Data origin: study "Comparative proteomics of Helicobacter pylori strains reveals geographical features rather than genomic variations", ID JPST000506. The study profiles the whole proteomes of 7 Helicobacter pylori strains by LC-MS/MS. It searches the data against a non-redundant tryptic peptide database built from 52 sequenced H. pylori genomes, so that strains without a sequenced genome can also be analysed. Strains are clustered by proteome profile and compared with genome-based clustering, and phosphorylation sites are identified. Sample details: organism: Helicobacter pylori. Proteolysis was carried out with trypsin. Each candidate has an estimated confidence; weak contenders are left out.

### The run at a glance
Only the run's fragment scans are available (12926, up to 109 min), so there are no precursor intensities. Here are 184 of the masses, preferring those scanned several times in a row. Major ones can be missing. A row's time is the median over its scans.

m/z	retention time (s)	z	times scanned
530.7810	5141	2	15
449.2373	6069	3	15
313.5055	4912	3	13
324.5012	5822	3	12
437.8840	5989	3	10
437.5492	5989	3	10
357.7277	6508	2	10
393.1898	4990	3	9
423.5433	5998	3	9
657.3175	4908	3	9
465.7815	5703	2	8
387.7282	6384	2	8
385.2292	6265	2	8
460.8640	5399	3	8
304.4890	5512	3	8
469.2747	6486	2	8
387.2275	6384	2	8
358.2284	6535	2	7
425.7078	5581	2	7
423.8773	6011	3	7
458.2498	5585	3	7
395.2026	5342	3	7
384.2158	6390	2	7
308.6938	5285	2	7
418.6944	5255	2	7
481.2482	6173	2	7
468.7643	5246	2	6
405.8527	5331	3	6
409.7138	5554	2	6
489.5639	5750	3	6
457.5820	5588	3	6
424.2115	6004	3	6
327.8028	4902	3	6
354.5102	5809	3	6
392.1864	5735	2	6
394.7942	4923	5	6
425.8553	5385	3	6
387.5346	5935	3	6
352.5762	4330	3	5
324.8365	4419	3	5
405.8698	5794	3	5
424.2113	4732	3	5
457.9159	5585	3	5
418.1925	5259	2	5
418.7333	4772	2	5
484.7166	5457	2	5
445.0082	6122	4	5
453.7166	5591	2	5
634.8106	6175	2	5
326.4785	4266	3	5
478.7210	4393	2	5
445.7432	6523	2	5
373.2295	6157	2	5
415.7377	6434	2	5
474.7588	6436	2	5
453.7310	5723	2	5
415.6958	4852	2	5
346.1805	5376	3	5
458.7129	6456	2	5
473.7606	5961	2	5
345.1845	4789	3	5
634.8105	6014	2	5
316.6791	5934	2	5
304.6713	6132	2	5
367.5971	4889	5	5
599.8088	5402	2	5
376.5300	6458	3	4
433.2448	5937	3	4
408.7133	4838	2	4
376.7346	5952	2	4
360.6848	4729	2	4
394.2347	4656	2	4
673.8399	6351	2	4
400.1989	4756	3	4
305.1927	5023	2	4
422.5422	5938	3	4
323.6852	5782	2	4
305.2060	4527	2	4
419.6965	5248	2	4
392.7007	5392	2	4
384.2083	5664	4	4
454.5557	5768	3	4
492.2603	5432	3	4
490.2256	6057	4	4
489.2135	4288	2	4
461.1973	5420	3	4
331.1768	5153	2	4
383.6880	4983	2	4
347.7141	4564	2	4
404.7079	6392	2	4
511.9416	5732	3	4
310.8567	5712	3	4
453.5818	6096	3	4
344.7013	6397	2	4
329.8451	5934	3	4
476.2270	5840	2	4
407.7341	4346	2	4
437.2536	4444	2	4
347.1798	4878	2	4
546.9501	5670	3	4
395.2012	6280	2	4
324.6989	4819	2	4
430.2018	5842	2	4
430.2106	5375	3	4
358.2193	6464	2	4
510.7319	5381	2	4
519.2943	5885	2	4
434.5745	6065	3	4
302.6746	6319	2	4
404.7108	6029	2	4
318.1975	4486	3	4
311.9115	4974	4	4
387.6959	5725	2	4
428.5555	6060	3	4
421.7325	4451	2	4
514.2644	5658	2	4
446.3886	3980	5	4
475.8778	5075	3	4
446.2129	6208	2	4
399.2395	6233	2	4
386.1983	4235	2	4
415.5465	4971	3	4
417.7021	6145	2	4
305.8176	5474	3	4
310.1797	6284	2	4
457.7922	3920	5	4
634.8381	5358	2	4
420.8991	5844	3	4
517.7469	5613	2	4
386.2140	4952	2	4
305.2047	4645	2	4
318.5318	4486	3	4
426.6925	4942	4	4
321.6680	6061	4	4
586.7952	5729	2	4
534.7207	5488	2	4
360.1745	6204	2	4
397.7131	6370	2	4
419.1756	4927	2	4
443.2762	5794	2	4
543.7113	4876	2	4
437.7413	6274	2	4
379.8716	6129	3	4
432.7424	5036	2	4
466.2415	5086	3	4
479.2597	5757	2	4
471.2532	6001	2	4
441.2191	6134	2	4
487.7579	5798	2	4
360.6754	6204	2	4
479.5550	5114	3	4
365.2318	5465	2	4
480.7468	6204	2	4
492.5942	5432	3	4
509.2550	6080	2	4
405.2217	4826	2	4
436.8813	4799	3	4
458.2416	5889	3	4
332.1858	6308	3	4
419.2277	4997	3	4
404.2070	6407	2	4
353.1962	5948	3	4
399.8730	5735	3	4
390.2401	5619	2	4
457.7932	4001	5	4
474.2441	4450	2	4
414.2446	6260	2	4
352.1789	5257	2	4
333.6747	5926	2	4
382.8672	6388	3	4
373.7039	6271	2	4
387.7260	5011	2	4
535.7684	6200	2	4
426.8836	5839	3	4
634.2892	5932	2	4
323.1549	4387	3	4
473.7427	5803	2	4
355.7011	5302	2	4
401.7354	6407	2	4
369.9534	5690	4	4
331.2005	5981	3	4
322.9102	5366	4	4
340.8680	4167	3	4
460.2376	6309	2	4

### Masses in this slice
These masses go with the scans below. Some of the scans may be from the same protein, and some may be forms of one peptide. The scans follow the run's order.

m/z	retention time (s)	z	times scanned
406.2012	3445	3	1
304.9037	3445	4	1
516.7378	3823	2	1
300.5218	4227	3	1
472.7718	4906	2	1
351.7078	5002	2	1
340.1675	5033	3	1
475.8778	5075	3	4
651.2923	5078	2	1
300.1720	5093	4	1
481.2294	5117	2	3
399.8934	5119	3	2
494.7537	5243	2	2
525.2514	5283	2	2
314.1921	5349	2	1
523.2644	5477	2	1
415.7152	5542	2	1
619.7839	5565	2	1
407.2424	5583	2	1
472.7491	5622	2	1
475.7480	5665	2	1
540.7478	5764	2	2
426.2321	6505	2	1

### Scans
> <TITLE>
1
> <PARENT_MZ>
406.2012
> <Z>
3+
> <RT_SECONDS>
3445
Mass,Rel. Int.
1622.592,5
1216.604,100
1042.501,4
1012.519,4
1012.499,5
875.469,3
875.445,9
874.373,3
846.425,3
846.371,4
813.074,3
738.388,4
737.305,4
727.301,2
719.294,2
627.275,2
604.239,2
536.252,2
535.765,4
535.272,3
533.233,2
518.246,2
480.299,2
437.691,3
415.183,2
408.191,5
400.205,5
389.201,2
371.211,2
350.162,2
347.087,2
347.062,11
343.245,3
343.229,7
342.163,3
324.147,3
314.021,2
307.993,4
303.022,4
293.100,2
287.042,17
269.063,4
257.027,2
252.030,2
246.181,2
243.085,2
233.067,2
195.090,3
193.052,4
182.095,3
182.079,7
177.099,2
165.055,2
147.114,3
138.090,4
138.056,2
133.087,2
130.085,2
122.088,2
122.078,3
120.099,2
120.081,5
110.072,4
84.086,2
Possible sequences: {"FGHHGSNHPVK": "99%"}
From: Carbamoyl phosphate synthase small chain (carA, A0ABD7CDD1)
Fragment annotation:
110.072  imm. H
120.081  imm. F
130.085  y1-NH3+
147.114  y1+
177.099  a2+
246.181  y2+
324.147  b3-H2O+
342.163  b3+
343.229  y3+
400.205  parent-H2O+++
437.691  b8++
480.299  y4+
535.272  y10++
719.294  b7-H2O+
737.305  b7+
738.388  y7+
846.371  a8+
874.373  b8+
875.445  y8+
1012.499  y9+
1216.604  parent+

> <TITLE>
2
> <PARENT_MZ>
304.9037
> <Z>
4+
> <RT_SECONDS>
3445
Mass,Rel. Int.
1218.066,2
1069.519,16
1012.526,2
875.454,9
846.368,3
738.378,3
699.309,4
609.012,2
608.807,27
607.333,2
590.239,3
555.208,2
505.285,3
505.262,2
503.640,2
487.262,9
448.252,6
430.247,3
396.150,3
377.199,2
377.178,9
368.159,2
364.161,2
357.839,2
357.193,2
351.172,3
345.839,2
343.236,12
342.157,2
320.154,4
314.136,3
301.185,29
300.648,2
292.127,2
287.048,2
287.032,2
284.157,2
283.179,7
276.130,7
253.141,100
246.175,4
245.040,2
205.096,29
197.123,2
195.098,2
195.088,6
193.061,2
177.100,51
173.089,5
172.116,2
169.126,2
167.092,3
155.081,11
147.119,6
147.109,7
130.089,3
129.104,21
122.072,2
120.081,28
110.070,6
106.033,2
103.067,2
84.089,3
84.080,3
The same neutral mass as scan 1, at another charge and at about the same time. Shared peaks include that scan's b3+, y3+, y7+ and y8+.
Possible sequences: {"FGHHGSNHPVK": "95%"}
From: Carbamoyl phosphate synthase small chain (carA, A0ABD7CDD1)
Fragment annotation:
84.080  imm. K-NH3
110.070  imm. H
120.081  imm. F
129.104  y1-H2O+
177.100  a2+
205.096  b2+
292.127  b8+++
300.648  parent-NH3++++
342.157  b3+
343.236  y3+
738.378  y7+
875.454  y8+
1012.526  y9+
1069.519  y10+

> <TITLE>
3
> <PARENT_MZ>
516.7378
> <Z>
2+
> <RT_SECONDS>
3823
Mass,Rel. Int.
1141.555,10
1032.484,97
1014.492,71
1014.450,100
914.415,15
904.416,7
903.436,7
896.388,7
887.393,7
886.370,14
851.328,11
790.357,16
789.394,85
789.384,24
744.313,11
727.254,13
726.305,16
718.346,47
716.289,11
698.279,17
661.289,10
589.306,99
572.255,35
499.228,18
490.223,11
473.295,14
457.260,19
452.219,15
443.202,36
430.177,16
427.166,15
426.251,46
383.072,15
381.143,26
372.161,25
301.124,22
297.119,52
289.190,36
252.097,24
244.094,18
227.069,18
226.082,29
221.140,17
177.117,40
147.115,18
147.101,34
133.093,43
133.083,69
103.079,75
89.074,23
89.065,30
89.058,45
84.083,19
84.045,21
Possible sequences: {"ENAEYHAAK": "99%"}
From: Transcription elongation factor GreA (greA, A0AAE7DTQ2)
Fragment annotation:
84.045  imm. E-H2O
147.115  y1+
226.082  b2-H2O+
227.069  b2-NH3+
244.094  b2+
289.190  y3+
297.119  b3-H2O+
426.251  y4+
430.177  internal-EYH
452.219  y8++
589.306  y5+
718.346  y6+
727.254  b6-NH3+
789.394  y7+
886.370  b8+
903.436  y8+
1032.484  parent+

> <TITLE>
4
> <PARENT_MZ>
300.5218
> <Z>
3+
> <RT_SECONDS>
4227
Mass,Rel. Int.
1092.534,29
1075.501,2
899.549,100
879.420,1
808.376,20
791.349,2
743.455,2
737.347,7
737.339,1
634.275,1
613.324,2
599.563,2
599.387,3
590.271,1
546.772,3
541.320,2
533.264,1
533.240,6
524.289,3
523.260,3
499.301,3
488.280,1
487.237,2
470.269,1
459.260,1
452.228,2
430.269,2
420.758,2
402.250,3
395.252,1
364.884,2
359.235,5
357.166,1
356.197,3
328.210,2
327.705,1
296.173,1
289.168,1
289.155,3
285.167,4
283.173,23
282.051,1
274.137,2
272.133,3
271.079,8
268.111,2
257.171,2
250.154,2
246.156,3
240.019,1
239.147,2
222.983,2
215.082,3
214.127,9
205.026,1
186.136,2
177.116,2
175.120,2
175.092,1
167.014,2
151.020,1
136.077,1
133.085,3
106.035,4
Possible sequences: {"RRVEIAR": "90%"}
From: LPS export ABC transporter ATP-binding protein (lptB, A0A086RTQ6)
Fragment annotation:
175.120  y1+
246.156  y2+
327.705  b5++
359.235  y3+
395.252  b3-NH3+
470.269  y4-H2O+
488.280  y4+
524.289  b4-NH3+
541.320  b4+
743.455  y6+
899.549  parent+

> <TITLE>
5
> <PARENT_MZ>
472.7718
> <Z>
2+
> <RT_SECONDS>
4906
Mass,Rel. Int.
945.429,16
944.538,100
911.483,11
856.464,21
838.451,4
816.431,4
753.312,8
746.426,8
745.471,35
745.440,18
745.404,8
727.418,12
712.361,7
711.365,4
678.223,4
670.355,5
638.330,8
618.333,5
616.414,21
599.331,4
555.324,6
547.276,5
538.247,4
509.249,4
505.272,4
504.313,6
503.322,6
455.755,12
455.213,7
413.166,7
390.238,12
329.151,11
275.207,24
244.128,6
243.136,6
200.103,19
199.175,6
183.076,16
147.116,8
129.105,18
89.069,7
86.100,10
Possible sequences: {"AQELIDKK": "99%"}
From: a variant or close relative of DNA topoisomerase 1 (topA, Q9ZMV7)
Fragment annotation:
129.105  y1-H2O+
147.116  y1+
183.076  b2-NH3+
200.103  b2+
275.207  y2+
329.151  b3+
390.238  y3+
503.322  y4+
555.324  b5+
616.414  y5+
670.355  b6+
745.440  y6+
856.464  y7-NH3+

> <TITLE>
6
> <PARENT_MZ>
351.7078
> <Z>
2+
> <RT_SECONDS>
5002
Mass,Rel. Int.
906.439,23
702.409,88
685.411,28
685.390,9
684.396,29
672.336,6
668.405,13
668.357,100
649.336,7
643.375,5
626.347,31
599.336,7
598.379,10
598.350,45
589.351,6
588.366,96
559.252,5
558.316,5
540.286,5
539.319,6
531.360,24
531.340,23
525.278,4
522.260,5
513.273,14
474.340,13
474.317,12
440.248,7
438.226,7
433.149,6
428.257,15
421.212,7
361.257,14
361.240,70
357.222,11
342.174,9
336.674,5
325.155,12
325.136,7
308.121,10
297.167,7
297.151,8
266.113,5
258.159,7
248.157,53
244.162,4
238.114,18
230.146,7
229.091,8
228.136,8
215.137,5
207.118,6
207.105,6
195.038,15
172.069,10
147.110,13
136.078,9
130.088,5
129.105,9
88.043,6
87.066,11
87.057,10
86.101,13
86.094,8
Possible sequences: {"NGGIITK": "99%"}
From: Glutathione hydrolase proenzyme (BIZ48_07095, A0A1Q9JC25)
Fragment annotation:
86.094  imm. L/I
87.057  a1+
130.088  y1-NH3+
147.110  y1+
172.069  b2+
229.091  b3+
230.146  y2-H2O+
248.157  y2+
342.174  b4+
361.240  y3+
438.226  b5-NH3+
474.317  y4+
531.340  y5+
588.366  y6+
702.409  parent+

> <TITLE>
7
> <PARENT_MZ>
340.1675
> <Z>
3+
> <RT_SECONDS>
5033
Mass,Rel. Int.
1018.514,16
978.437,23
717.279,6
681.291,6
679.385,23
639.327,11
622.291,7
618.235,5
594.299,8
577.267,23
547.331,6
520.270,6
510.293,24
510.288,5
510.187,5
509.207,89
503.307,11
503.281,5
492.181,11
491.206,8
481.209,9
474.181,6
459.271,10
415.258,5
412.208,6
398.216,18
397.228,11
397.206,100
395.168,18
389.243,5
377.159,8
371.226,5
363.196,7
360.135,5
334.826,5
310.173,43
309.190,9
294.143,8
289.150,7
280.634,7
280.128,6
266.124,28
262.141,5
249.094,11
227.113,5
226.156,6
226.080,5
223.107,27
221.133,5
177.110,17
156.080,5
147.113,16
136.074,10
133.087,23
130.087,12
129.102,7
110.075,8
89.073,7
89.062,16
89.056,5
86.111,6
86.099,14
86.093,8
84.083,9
Possible sequences: {"HQENISYK": "99%"}
From: IS701 family transposase (BB451_07505, A0AB73QNB7)
Fragment annotation:
129.102  y1-H2O+
130.087  y1-NH3+
136.074  imm. Y
147.113  y1+
249.094  b2-NH3+
266.124  b2+
310.173  y2+
377.159  b3-H2O+
395.168  b3+
397.206  y3+
491.206  b4-H2O+
492.181  b4-NH3+
509.207  b4+
510.293  y4+
594.299  a5+
622.291  b5+

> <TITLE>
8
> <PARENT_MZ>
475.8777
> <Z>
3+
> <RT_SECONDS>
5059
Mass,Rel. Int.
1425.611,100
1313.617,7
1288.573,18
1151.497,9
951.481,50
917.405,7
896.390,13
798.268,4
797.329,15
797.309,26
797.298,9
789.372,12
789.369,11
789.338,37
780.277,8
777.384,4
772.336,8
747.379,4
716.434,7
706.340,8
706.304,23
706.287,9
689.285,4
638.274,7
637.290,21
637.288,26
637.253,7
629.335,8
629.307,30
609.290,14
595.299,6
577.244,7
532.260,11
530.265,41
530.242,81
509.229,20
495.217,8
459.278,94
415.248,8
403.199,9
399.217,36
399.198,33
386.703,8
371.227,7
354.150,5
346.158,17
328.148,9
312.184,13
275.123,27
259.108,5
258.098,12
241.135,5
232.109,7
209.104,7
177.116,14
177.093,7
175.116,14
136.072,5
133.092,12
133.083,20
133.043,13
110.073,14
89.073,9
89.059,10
Possible sequences: {"HHAYQC(cam)VMSHR": "99%"}
From: Enolase (eno, P48285)
Fragment annotation:
110.073  imm. H
133.043  imm. C(cam)
136.072  imm. Y
175.116  y1+
275.123  b2+
312.184  y2+
328.148  b3-H2O+
346.158  b3+
399.217  y3+
509.229  b4+
530.242  y4+
629.307  y5+
637.288  b5+
772.336  y6-NH3+
780.277  b6-NH3+
789.338  y6+
797.309  b6+
896.390  b7+
917.405  y7+
1151.497  y9+
1288.573  y10+
1425.611  parent+

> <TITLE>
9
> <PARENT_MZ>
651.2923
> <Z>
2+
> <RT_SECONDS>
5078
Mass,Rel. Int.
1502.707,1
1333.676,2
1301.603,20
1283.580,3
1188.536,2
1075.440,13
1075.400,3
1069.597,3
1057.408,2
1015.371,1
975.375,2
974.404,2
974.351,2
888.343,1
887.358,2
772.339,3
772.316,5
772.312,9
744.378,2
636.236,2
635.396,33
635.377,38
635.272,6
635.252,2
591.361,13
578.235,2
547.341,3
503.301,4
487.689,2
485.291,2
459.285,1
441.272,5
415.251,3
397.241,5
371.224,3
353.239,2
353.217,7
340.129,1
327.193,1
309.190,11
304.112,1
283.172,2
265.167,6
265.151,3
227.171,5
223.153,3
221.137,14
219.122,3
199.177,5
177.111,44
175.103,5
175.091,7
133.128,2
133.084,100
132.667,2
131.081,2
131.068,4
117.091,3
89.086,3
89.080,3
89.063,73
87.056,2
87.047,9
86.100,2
Possible sequences: {"LLTSDHGNC(cam)ER": "80%"}
From: 2,3-bisphosphoglycerate-independent phosphoglycerate mutase (gpmI, P56196), if the peptide is right
Fragment annotation:
87.056  imm. N
199.177  a2+
397.241  b4-H2O+
415.251  b4+
487.689  y8++
578.235  y4+
635.252  y5+
772.316  y6+
887.358  y7+
1057.408  y9-H2O+
1075.440  y9+

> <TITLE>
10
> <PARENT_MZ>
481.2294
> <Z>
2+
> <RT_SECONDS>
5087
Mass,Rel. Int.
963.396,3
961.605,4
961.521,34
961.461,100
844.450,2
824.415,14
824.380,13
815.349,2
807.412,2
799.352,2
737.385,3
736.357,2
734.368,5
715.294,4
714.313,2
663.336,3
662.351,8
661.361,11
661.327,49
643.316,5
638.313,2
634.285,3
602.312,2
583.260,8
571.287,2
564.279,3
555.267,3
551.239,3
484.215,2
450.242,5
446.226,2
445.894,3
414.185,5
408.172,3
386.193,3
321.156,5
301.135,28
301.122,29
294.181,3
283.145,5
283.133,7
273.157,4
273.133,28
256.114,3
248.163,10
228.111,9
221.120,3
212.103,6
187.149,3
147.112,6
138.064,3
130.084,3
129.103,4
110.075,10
Possible sequences: {"HYPNAMTK": "99%"}
From: Signal peptidase I (lepB, A0A7K1P0H8)
Fragment annotation:
129.103  y1-H2O+
130.084  y1-NH3+
147.112  y1+
248.163  y2+
273.133  a2+
283.133  b5-H2O++
301.135  b2+
408.172  b7++
450.242  y4+
555.267  a5+
564.279  y5+
583.260  b5+
643.316  y6-H2O+
661.327  y6+
714.313  b6+
815.349  b7+

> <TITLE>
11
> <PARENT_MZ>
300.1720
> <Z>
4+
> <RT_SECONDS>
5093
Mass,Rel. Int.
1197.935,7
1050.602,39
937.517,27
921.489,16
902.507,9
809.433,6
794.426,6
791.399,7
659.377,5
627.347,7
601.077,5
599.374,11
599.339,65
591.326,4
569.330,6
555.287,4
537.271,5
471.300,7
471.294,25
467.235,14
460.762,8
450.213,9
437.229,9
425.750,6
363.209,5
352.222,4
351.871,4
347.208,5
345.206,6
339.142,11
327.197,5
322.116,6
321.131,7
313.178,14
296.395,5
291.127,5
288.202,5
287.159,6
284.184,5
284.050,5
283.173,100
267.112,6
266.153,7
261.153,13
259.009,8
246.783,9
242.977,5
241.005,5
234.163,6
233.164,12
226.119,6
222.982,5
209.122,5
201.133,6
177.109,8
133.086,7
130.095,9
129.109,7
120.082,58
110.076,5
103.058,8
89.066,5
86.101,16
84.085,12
Possible sequences: {"FLSNHKPINK": "90%"}
From: DNA topoisomerase 1 (topA, Q9ZMV7)
Fragment annotation:
120.082  imm. F
233.164  a2+
261.153  y2+
313.178  b8+++
321.131  internal-SNH-H2O
339.142  internal-SNH
363.209  internal-HKP
425.750  y7++
460.762  b8-NH3++
467.235  internal-SNHK
471.294  y4+
599.339  parent++
937.517  b8+
1050.602  y9+

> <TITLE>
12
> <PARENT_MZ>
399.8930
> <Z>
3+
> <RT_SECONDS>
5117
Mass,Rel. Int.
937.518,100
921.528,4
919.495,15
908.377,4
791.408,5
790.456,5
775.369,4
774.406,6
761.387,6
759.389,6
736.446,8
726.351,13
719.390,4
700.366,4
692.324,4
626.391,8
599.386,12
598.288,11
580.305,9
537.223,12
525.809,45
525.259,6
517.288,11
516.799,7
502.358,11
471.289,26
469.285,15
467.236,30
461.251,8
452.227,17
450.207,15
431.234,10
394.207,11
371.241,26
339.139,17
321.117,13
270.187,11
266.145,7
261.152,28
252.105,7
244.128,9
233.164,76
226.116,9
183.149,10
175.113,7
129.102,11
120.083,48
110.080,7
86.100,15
The same neutral mass as scan 11, at another charge and at about the same time. Shared peaks include scan 11's b8+, y2+ and y4+.
Possible sequences: {"FLSNHKPINK": "98%"}
From: DNA topoisomerase 1 (topA, Q9ZMV7)
Fragment annotation:
120.083  imm. F
129.102  y1-H2O+
233.164  a2+
244.128  y2-NH3+
261.152  y2+
339.139  internal-SNH
467.236  internal-SNHK
471.289  y4+
516.799  y9-H2O++
517.288  b9-H2O++
525.809  y9++
599.386  y5+
736.446  y6+
919.495  y8-H2O+
937.518  b8+

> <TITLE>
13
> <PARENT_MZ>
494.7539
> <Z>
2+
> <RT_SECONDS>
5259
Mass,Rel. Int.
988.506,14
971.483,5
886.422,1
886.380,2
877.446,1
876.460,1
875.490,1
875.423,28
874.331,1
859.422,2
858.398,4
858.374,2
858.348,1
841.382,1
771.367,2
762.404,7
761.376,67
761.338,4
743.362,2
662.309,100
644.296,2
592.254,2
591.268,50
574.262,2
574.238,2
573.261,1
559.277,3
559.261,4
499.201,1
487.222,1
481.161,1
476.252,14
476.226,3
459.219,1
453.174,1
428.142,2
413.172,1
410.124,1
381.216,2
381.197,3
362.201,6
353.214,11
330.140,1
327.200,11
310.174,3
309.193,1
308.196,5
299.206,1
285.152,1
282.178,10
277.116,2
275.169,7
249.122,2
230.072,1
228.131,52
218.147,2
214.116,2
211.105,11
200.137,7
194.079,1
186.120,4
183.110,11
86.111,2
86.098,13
Possible sequences: {"LNVADNSGAK": "99%"}
From: Large ribosomal subunit protein uL14 (rplN, P56039)
Fragment annotation:
86.098  imm. L/I
200.137  a2+
211.105  b2-NH3+
214.116  internal-NV
218.147  y2+
228.131  b2+
275.169  y3+
285.152  internal-NVA
299.206  a3+
309.193  b3-H2O+
310.174  b3-NH3+
327.200  b3+
330.140  internal-NSGA
362.201  y4+
381.197  y8++
381.216  b4-NH3+
459.219  y5-NH3+
476.252  y5+
573.261  y6-H2O+
574.238  y6-NH3+
591.268  y6+
644.296  y7-H2O+
662.309  y7+
743.362  y8-H2O+
761.376  y8+
771.367  b8+
858.398  y9-NH3+
875.423  y9+
988.506  parent+

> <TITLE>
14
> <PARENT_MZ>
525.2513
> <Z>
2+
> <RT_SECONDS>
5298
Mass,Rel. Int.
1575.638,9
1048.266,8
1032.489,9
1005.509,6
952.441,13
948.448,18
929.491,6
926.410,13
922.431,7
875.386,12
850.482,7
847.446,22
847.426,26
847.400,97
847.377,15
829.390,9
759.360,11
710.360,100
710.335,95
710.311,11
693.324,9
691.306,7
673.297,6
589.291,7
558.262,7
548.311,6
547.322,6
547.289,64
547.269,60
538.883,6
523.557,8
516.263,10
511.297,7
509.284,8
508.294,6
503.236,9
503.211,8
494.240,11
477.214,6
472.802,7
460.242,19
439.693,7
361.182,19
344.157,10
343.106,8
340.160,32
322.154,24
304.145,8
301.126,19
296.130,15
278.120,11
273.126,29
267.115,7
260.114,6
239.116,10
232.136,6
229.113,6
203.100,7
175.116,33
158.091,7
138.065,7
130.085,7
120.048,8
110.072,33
Possible sequences: {"TTHYSVADR": "99%"}
From: Glutathione hydrolase proenzyme (BIZ48_07095, A0A1Q9JC25)
Fragment annotation:
110.072  imm. H
158.091  y1-NH3+
175.116  y1+
203.100  b2+
301.126  internal-HY
322.154  b3-H2O+
340.160  b3+
344.157  y3-NH3+
361.182  y3+
460.242  y4+
547.289  y5+
693.324  y6-NH3+
710.335  y6+
829.390  y7-H2O+
847.400  y7+
875.386  b8+
948.448  y8+

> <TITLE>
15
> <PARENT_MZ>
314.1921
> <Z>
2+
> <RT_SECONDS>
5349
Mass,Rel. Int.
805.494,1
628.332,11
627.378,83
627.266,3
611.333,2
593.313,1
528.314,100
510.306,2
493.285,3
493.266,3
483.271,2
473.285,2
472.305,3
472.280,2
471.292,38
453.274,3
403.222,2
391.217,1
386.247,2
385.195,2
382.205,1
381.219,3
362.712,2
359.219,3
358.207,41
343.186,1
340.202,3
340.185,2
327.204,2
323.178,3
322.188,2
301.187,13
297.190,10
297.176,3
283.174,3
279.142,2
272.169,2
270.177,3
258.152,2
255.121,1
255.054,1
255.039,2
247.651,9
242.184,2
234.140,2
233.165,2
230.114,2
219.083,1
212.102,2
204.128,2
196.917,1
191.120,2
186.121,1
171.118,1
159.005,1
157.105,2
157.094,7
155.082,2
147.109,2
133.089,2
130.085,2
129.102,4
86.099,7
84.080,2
Possible sequences: {"VGIGPGK": "95%"}
From: GMP reductase (guaC, A0A7K1P278)
Fragment annotation:
84.080  imm. K-NH3
86.099  imm. L/I
129.102  a2+
130.085  y1-NH3+
155.082  internal-GP
157.094  b2+
212.102  internal-GPG
242.184  a3+
270.177  b3+
283.174  y3-H2O+
301.187  y3+
327.204  b4+
358.207  y4+
471.292  y5+
528.314  y6+
627.378  parent+

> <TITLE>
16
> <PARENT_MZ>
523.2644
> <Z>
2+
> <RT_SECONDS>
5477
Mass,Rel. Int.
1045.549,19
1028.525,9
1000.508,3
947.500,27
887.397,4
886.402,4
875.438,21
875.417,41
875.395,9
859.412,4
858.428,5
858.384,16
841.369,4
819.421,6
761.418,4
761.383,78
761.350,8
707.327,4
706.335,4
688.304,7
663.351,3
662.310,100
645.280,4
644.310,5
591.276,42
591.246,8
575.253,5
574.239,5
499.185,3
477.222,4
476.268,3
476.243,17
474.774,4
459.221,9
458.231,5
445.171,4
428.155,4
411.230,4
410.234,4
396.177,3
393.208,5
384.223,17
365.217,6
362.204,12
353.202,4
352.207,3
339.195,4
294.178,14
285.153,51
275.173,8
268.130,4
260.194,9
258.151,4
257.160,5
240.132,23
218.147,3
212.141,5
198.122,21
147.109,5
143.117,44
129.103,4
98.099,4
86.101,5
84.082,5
Compared with scan 13, this peptide measures about 57.02 Da heavier. The peaks in common include that scan's y2+, y3+, y4+, y5+, y6+, y7+, y8+ and y9+. Shifted by that mass: that scan's b2+ to 285.153, b3+ to 384.223.
Possible sequences: {"(cam)-LNVADNSGAK": "85%"}
From: Large ribosomal subunit protein uL14 (rplN, P56039)
Fragment annotation:
129.103  y1-H2O+
143.117  a1+
218.147  y2+
257.160  a2+
268.130  b2-NH3+
275.173  y3+
285.153  b2+
362.204  y4+
384.223  b3+
458.231  y5-H2O+
459.221  y5-NH3+
476.243  y5+
574.239  y6-NH3+
591.276  y6+
644.310  y7-H2O+
645.280  y7-NH3+
662.310  y7+
761.383  y8+
858.384  y9-NH3+
875.417  y9+

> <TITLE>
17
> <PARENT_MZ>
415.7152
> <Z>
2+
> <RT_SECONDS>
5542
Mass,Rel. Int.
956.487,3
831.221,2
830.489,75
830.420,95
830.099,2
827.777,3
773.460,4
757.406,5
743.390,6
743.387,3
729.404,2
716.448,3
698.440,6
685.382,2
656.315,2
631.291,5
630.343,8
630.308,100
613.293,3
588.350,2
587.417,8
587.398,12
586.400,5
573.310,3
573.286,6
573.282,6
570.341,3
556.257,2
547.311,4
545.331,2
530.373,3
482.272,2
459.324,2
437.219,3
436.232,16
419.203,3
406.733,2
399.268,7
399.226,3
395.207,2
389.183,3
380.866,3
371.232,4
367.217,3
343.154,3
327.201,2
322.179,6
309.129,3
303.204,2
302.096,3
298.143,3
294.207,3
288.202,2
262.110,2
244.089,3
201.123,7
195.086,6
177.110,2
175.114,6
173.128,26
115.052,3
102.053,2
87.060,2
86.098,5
Possible sequences: {"SIGHNFR": "99%"}
From: UDP-4-amino-4,6-dideoxy-N-acetyl-beta-L-altrosamine transaminase (pseC, A0A7K1P253)
Fragment annotation:
86.098  imm. L/I
173.128  a2+
201.123  b2+
309.129  internal-GHN
395.207  b4+
419.203  y3-NH3+
436.232  y3+
556.257  y4-NH3+
573.286  y4+
630.308  y5+
656.315  b6+
743.390  y6+
830.420  parent+

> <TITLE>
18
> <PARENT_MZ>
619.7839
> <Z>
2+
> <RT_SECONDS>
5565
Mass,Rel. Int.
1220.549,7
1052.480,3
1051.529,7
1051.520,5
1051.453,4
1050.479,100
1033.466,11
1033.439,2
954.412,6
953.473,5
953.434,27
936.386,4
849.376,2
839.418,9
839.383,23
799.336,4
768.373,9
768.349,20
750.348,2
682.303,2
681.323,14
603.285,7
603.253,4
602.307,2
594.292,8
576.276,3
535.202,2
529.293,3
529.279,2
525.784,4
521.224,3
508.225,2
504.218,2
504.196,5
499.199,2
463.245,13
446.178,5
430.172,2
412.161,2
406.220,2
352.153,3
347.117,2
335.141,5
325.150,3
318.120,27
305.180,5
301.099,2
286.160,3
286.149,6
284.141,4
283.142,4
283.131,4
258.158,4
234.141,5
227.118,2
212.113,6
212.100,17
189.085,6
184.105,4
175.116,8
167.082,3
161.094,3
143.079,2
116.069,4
Possible sequences: {"(cam)-SAPSASSMGTASK": "75%"}
From: a variant or close relative of UPF0323 lipoprotein HP_0232 (HP_0232, O25018), if the peptide is right
Fragment annotation:
234.141  y2+
305.180  y3+
406.220  y4+
463.245  y5+
576.276  y6-H2O+
594.292  y6+
681.323  y7+
750.348  y8-H2O+
768.349  y8+
839.383  y9+

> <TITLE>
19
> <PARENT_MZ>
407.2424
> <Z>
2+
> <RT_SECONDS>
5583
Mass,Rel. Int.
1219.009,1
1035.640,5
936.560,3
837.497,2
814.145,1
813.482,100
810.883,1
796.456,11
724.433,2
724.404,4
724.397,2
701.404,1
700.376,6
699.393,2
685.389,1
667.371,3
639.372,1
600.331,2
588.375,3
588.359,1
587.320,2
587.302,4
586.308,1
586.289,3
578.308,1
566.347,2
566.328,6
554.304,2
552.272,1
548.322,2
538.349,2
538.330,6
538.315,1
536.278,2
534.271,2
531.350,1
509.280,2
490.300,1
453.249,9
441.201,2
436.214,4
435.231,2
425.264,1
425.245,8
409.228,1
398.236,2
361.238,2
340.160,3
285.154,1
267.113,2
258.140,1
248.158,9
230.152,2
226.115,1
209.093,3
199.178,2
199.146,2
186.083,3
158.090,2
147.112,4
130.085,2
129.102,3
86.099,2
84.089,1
Relative to scan 6, the neutral mass is about 111.07 Da heavier. The peaks in common include that scan's y1+, y2+, y3+, y5+ and y6+. Moved by the same mass: that scan's b3+ to 340.160 (b4+ here), b4+ to 453.249 (b5+ here).
Possible sequences: {"KN(-nh3)GGIITK": "75%"}
From: Glutathione hydrolase proenzyme (BIZ48_07095, A0A1Q9JC25), if the peptide is right
Fragment annotation:
86.099  imm. L/I
129.102  y1-H2O+
130.085  y1-NH3+
147.112  y1+
209.093  b2-NH3+
226.115  b2+
230.152  y2-H2O+
248.158  y2+
340.160  b4+
361.238  y3+
398.236  parent-H2O++
435.231  b5-H2O+
436.214  b5-NH3+
453.249  b5+
531.350  y5+
538.330  a6+
548.322  b6-H2O+
566.328  b6+
588.375  y6+
667.371  b7+
685.389  y7+
813.482  parent+

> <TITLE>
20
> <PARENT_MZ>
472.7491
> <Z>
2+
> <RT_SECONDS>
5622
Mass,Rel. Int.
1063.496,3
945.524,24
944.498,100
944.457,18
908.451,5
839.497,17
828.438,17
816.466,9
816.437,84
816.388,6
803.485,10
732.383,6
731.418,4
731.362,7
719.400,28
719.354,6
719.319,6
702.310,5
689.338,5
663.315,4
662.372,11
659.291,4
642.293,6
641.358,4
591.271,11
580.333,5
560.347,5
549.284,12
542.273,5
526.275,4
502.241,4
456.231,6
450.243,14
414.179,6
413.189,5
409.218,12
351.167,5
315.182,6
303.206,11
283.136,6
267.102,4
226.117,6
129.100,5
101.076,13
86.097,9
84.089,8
Possible sequences: {"(cam)-APGIMDRK": "85%"}
From: ATP synthase subunit alpha (atpA, P55987)
Fragment annotation:
86.097  imm. L/I
226.117  b2+
283.136  b3+
549.284  y4+
642.293  b6+
662.372  y5+
719.400  y6+
816.437  y7+
944.498  parent+

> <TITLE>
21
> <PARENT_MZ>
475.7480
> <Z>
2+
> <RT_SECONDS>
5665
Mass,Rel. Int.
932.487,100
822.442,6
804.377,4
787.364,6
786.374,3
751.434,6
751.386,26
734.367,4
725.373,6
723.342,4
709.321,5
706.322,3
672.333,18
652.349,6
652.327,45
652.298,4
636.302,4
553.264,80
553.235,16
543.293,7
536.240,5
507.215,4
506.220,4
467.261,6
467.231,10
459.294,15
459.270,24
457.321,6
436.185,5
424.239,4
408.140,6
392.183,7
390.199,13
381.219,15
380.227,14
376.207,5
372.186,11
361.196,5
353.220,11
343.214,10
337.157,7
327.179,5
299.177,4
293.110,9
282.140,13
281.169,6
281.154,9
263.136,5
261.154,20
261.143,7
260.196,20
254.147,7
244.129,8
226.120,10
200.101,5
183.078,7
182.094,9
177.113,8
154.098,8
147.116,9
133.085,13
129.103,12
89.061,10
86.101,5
Possible sequences: {"QAVVYENK": "99%"}
From: Uroporphyrinogen-III synthase (C2842_06355, A0AAC8N1Z3)
Fragment annotation:
129.103  y1-H2O+
182.094  b2-H2O+
183.078  b2-NH3+
200.101  b2+
244.129  y2-NH3+
261.154  y2+
282.140  b3-NH3+
293.110  internal-YE
299.177  b3+
372.186  y3-H2O+
376.207  y6++
380.227  b4-H2O+
381.219  b4-NH3+
390.199  y3+
392.183  internal-VYE
467.231  parent-NH3++
506.220  internal-VYEN
536.240  y4-NH3+
543.293  b5-H2O+
553.264  y4+
652.327  y5+
672.333  b6-H2O+
734.367  y6-NH3+
751.386  y6+
786.374  b7-H2O+
787.364  b7-NH3+
804.377  b7+
822.442  y7+

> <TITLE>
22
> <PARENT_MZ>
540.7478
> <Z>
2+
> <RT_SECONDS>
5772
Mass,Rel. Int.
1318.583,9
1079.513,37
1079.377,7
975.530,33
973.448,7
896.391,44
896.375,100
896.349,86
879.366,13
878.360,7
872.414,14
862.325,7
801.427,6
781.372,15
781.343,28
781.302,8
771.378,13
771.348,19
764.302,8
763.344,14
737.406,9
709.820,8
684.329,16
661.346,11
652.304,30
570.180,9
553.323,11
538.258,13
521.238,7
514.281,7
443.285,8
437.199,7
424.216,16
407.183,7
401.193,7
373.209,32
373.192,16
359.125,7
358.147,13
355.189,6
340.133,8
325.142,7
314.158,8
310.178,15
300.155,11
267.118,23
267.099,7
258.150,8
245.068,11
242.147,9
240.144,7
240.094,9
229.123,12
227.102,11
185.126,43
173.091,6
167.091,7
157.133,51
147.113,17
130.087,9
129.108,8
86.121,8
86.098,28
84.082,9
Possible sequences: {"ALDENNNYK": "99%"}
From: Flagellar protein (CV728_00975, A0A518YDR4)
Fragment annotation:
86.098  imm. L/I
130.087  y1-NH3+
147.113  y1+
157.133  a2+
185.126  b2+
300.155  b3+
310.178  y2+
424.216  y3+
521.238  y4-NH3+
538.258  y4+
652.304  y5+
763.344  y6-H2O+
781.343  y6+
878.360  y7-H2O+
896.375  y7+

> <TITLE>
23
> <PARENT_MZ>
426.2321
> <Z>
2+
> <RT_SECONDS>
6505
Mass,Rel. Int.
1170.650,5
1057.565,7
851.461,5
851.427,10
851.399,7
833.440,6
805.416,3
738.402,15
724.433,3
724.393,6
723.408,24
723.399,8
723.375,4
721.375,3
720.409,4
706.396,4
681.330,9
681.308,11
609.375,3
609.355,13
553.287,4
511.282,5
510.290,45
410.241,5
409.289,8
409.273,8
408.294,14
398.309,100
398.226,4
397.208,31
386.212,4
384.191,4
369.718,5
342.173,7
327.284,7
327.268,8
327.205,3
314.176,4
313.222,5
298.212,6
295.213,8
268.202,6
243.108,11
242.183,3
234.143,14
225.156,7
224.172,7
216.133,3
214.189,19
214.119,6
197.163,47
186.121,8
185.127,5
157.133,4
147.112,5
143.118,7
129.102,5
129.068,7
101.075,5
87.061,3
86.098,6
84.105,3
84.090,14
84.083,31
Possible sequences: {"GANVIYSK": "99%"}
From: NFACT family protein (RGC63_04135, A0AAW9KHG9)
Fragment annotation:
86.098  imm. L/I
129.068  b2+
129.102  y1-H2O+
147.112  y1+
216.133  y2-H2O+
234.143  y2+
243.108  b3+
342.173  b4+
397.208  y3+
510.290  y4+
609.355  y5+
723.399  y6+
851.461  parent+

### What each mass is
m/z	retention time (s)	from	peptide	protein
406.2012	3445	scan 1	FGHHGSNHPVK	carA
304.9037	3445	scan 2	FGHHGSNHPVK	carA
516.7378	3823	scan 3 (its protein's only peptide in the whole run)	ENAEYHAAK	greA (rests on one peptide)
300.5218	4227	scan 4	RRVEIAR	lptB
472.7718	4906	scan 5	AQELIDKK	a variant or close relative of topA
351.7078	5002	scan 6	NGGIITK	Glutathione hydrolase proenzyme (A0A1Q9JC25)
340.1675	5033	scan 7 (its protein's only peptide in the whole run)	HQENISYK	IS701 family transposase (A0AB73QNB7) (rests on one peptide)
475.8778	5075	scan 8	HHAYQC(cam)VMSHR	eno
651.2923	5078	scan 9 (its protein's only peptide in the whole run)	LLTSDHGNC(cam)ER (uncertain)	gpmI, if the peptide is right (rests on one peptide)
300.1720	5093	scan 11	FLSNHKPINK	topA
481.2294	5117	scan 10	HYPNAMTK	lepB
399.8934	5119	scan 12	FLSNHKPINK	topA
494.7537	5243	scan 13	LNVADNSGAK	rplN
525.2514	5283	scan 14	TTHYSVADR	Glutathione hydrolase proenzyme (A0A1Q9JC25)
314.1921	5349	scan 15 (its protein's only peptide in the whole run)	VGIGPGK	guaC (rests on one peptide)
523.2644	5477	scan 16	(cam)-LNVADNSGAK	rplN
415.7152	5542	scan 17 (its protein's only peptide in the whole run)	SIGHNFR	pseC (rests on one peptide)
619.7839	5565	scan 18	(cam)-SAPSASSMGTASK (uncertain)	a variant or close relative of HP_0232, if the peptide is right
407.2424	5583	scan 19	KN(-nh3)GGIITK (uncertain)	Glutathione hydrolase proenzyme (A0A1Q9JC25), if the peptide is right
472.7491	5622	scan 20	(cam)-APGIMDRK	atpA
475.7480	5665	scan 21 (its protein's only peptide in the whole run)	QAVVYENK	Uroporphyrinogen-III synthase (A0AAC8N1Z3) (rests on one peptide)
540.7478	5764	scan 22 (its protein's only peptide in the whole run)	ALDENNNYK	Flagellar protein (A0A518YDR4) (rests on one peptide)
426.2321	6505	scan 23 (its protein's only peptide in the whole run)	GANVIYSK	NFACT family protein (A0AAW9KHG9) (rests on one peptide)

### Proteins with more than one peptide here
- Scans 5, 11 and 12: 2 peptides of DNA topoisomerase 1 (topA, Q9ZMV7) or of its close relatives.
- Scans 6 and 14: 2 peptides of Glutathione hydrolase proenzyme (BIZ48_07095, A0A1Q9JC25). These scans cover residues 247-253 and 380-388 of its 567 residues. Scan 19 may belong here too.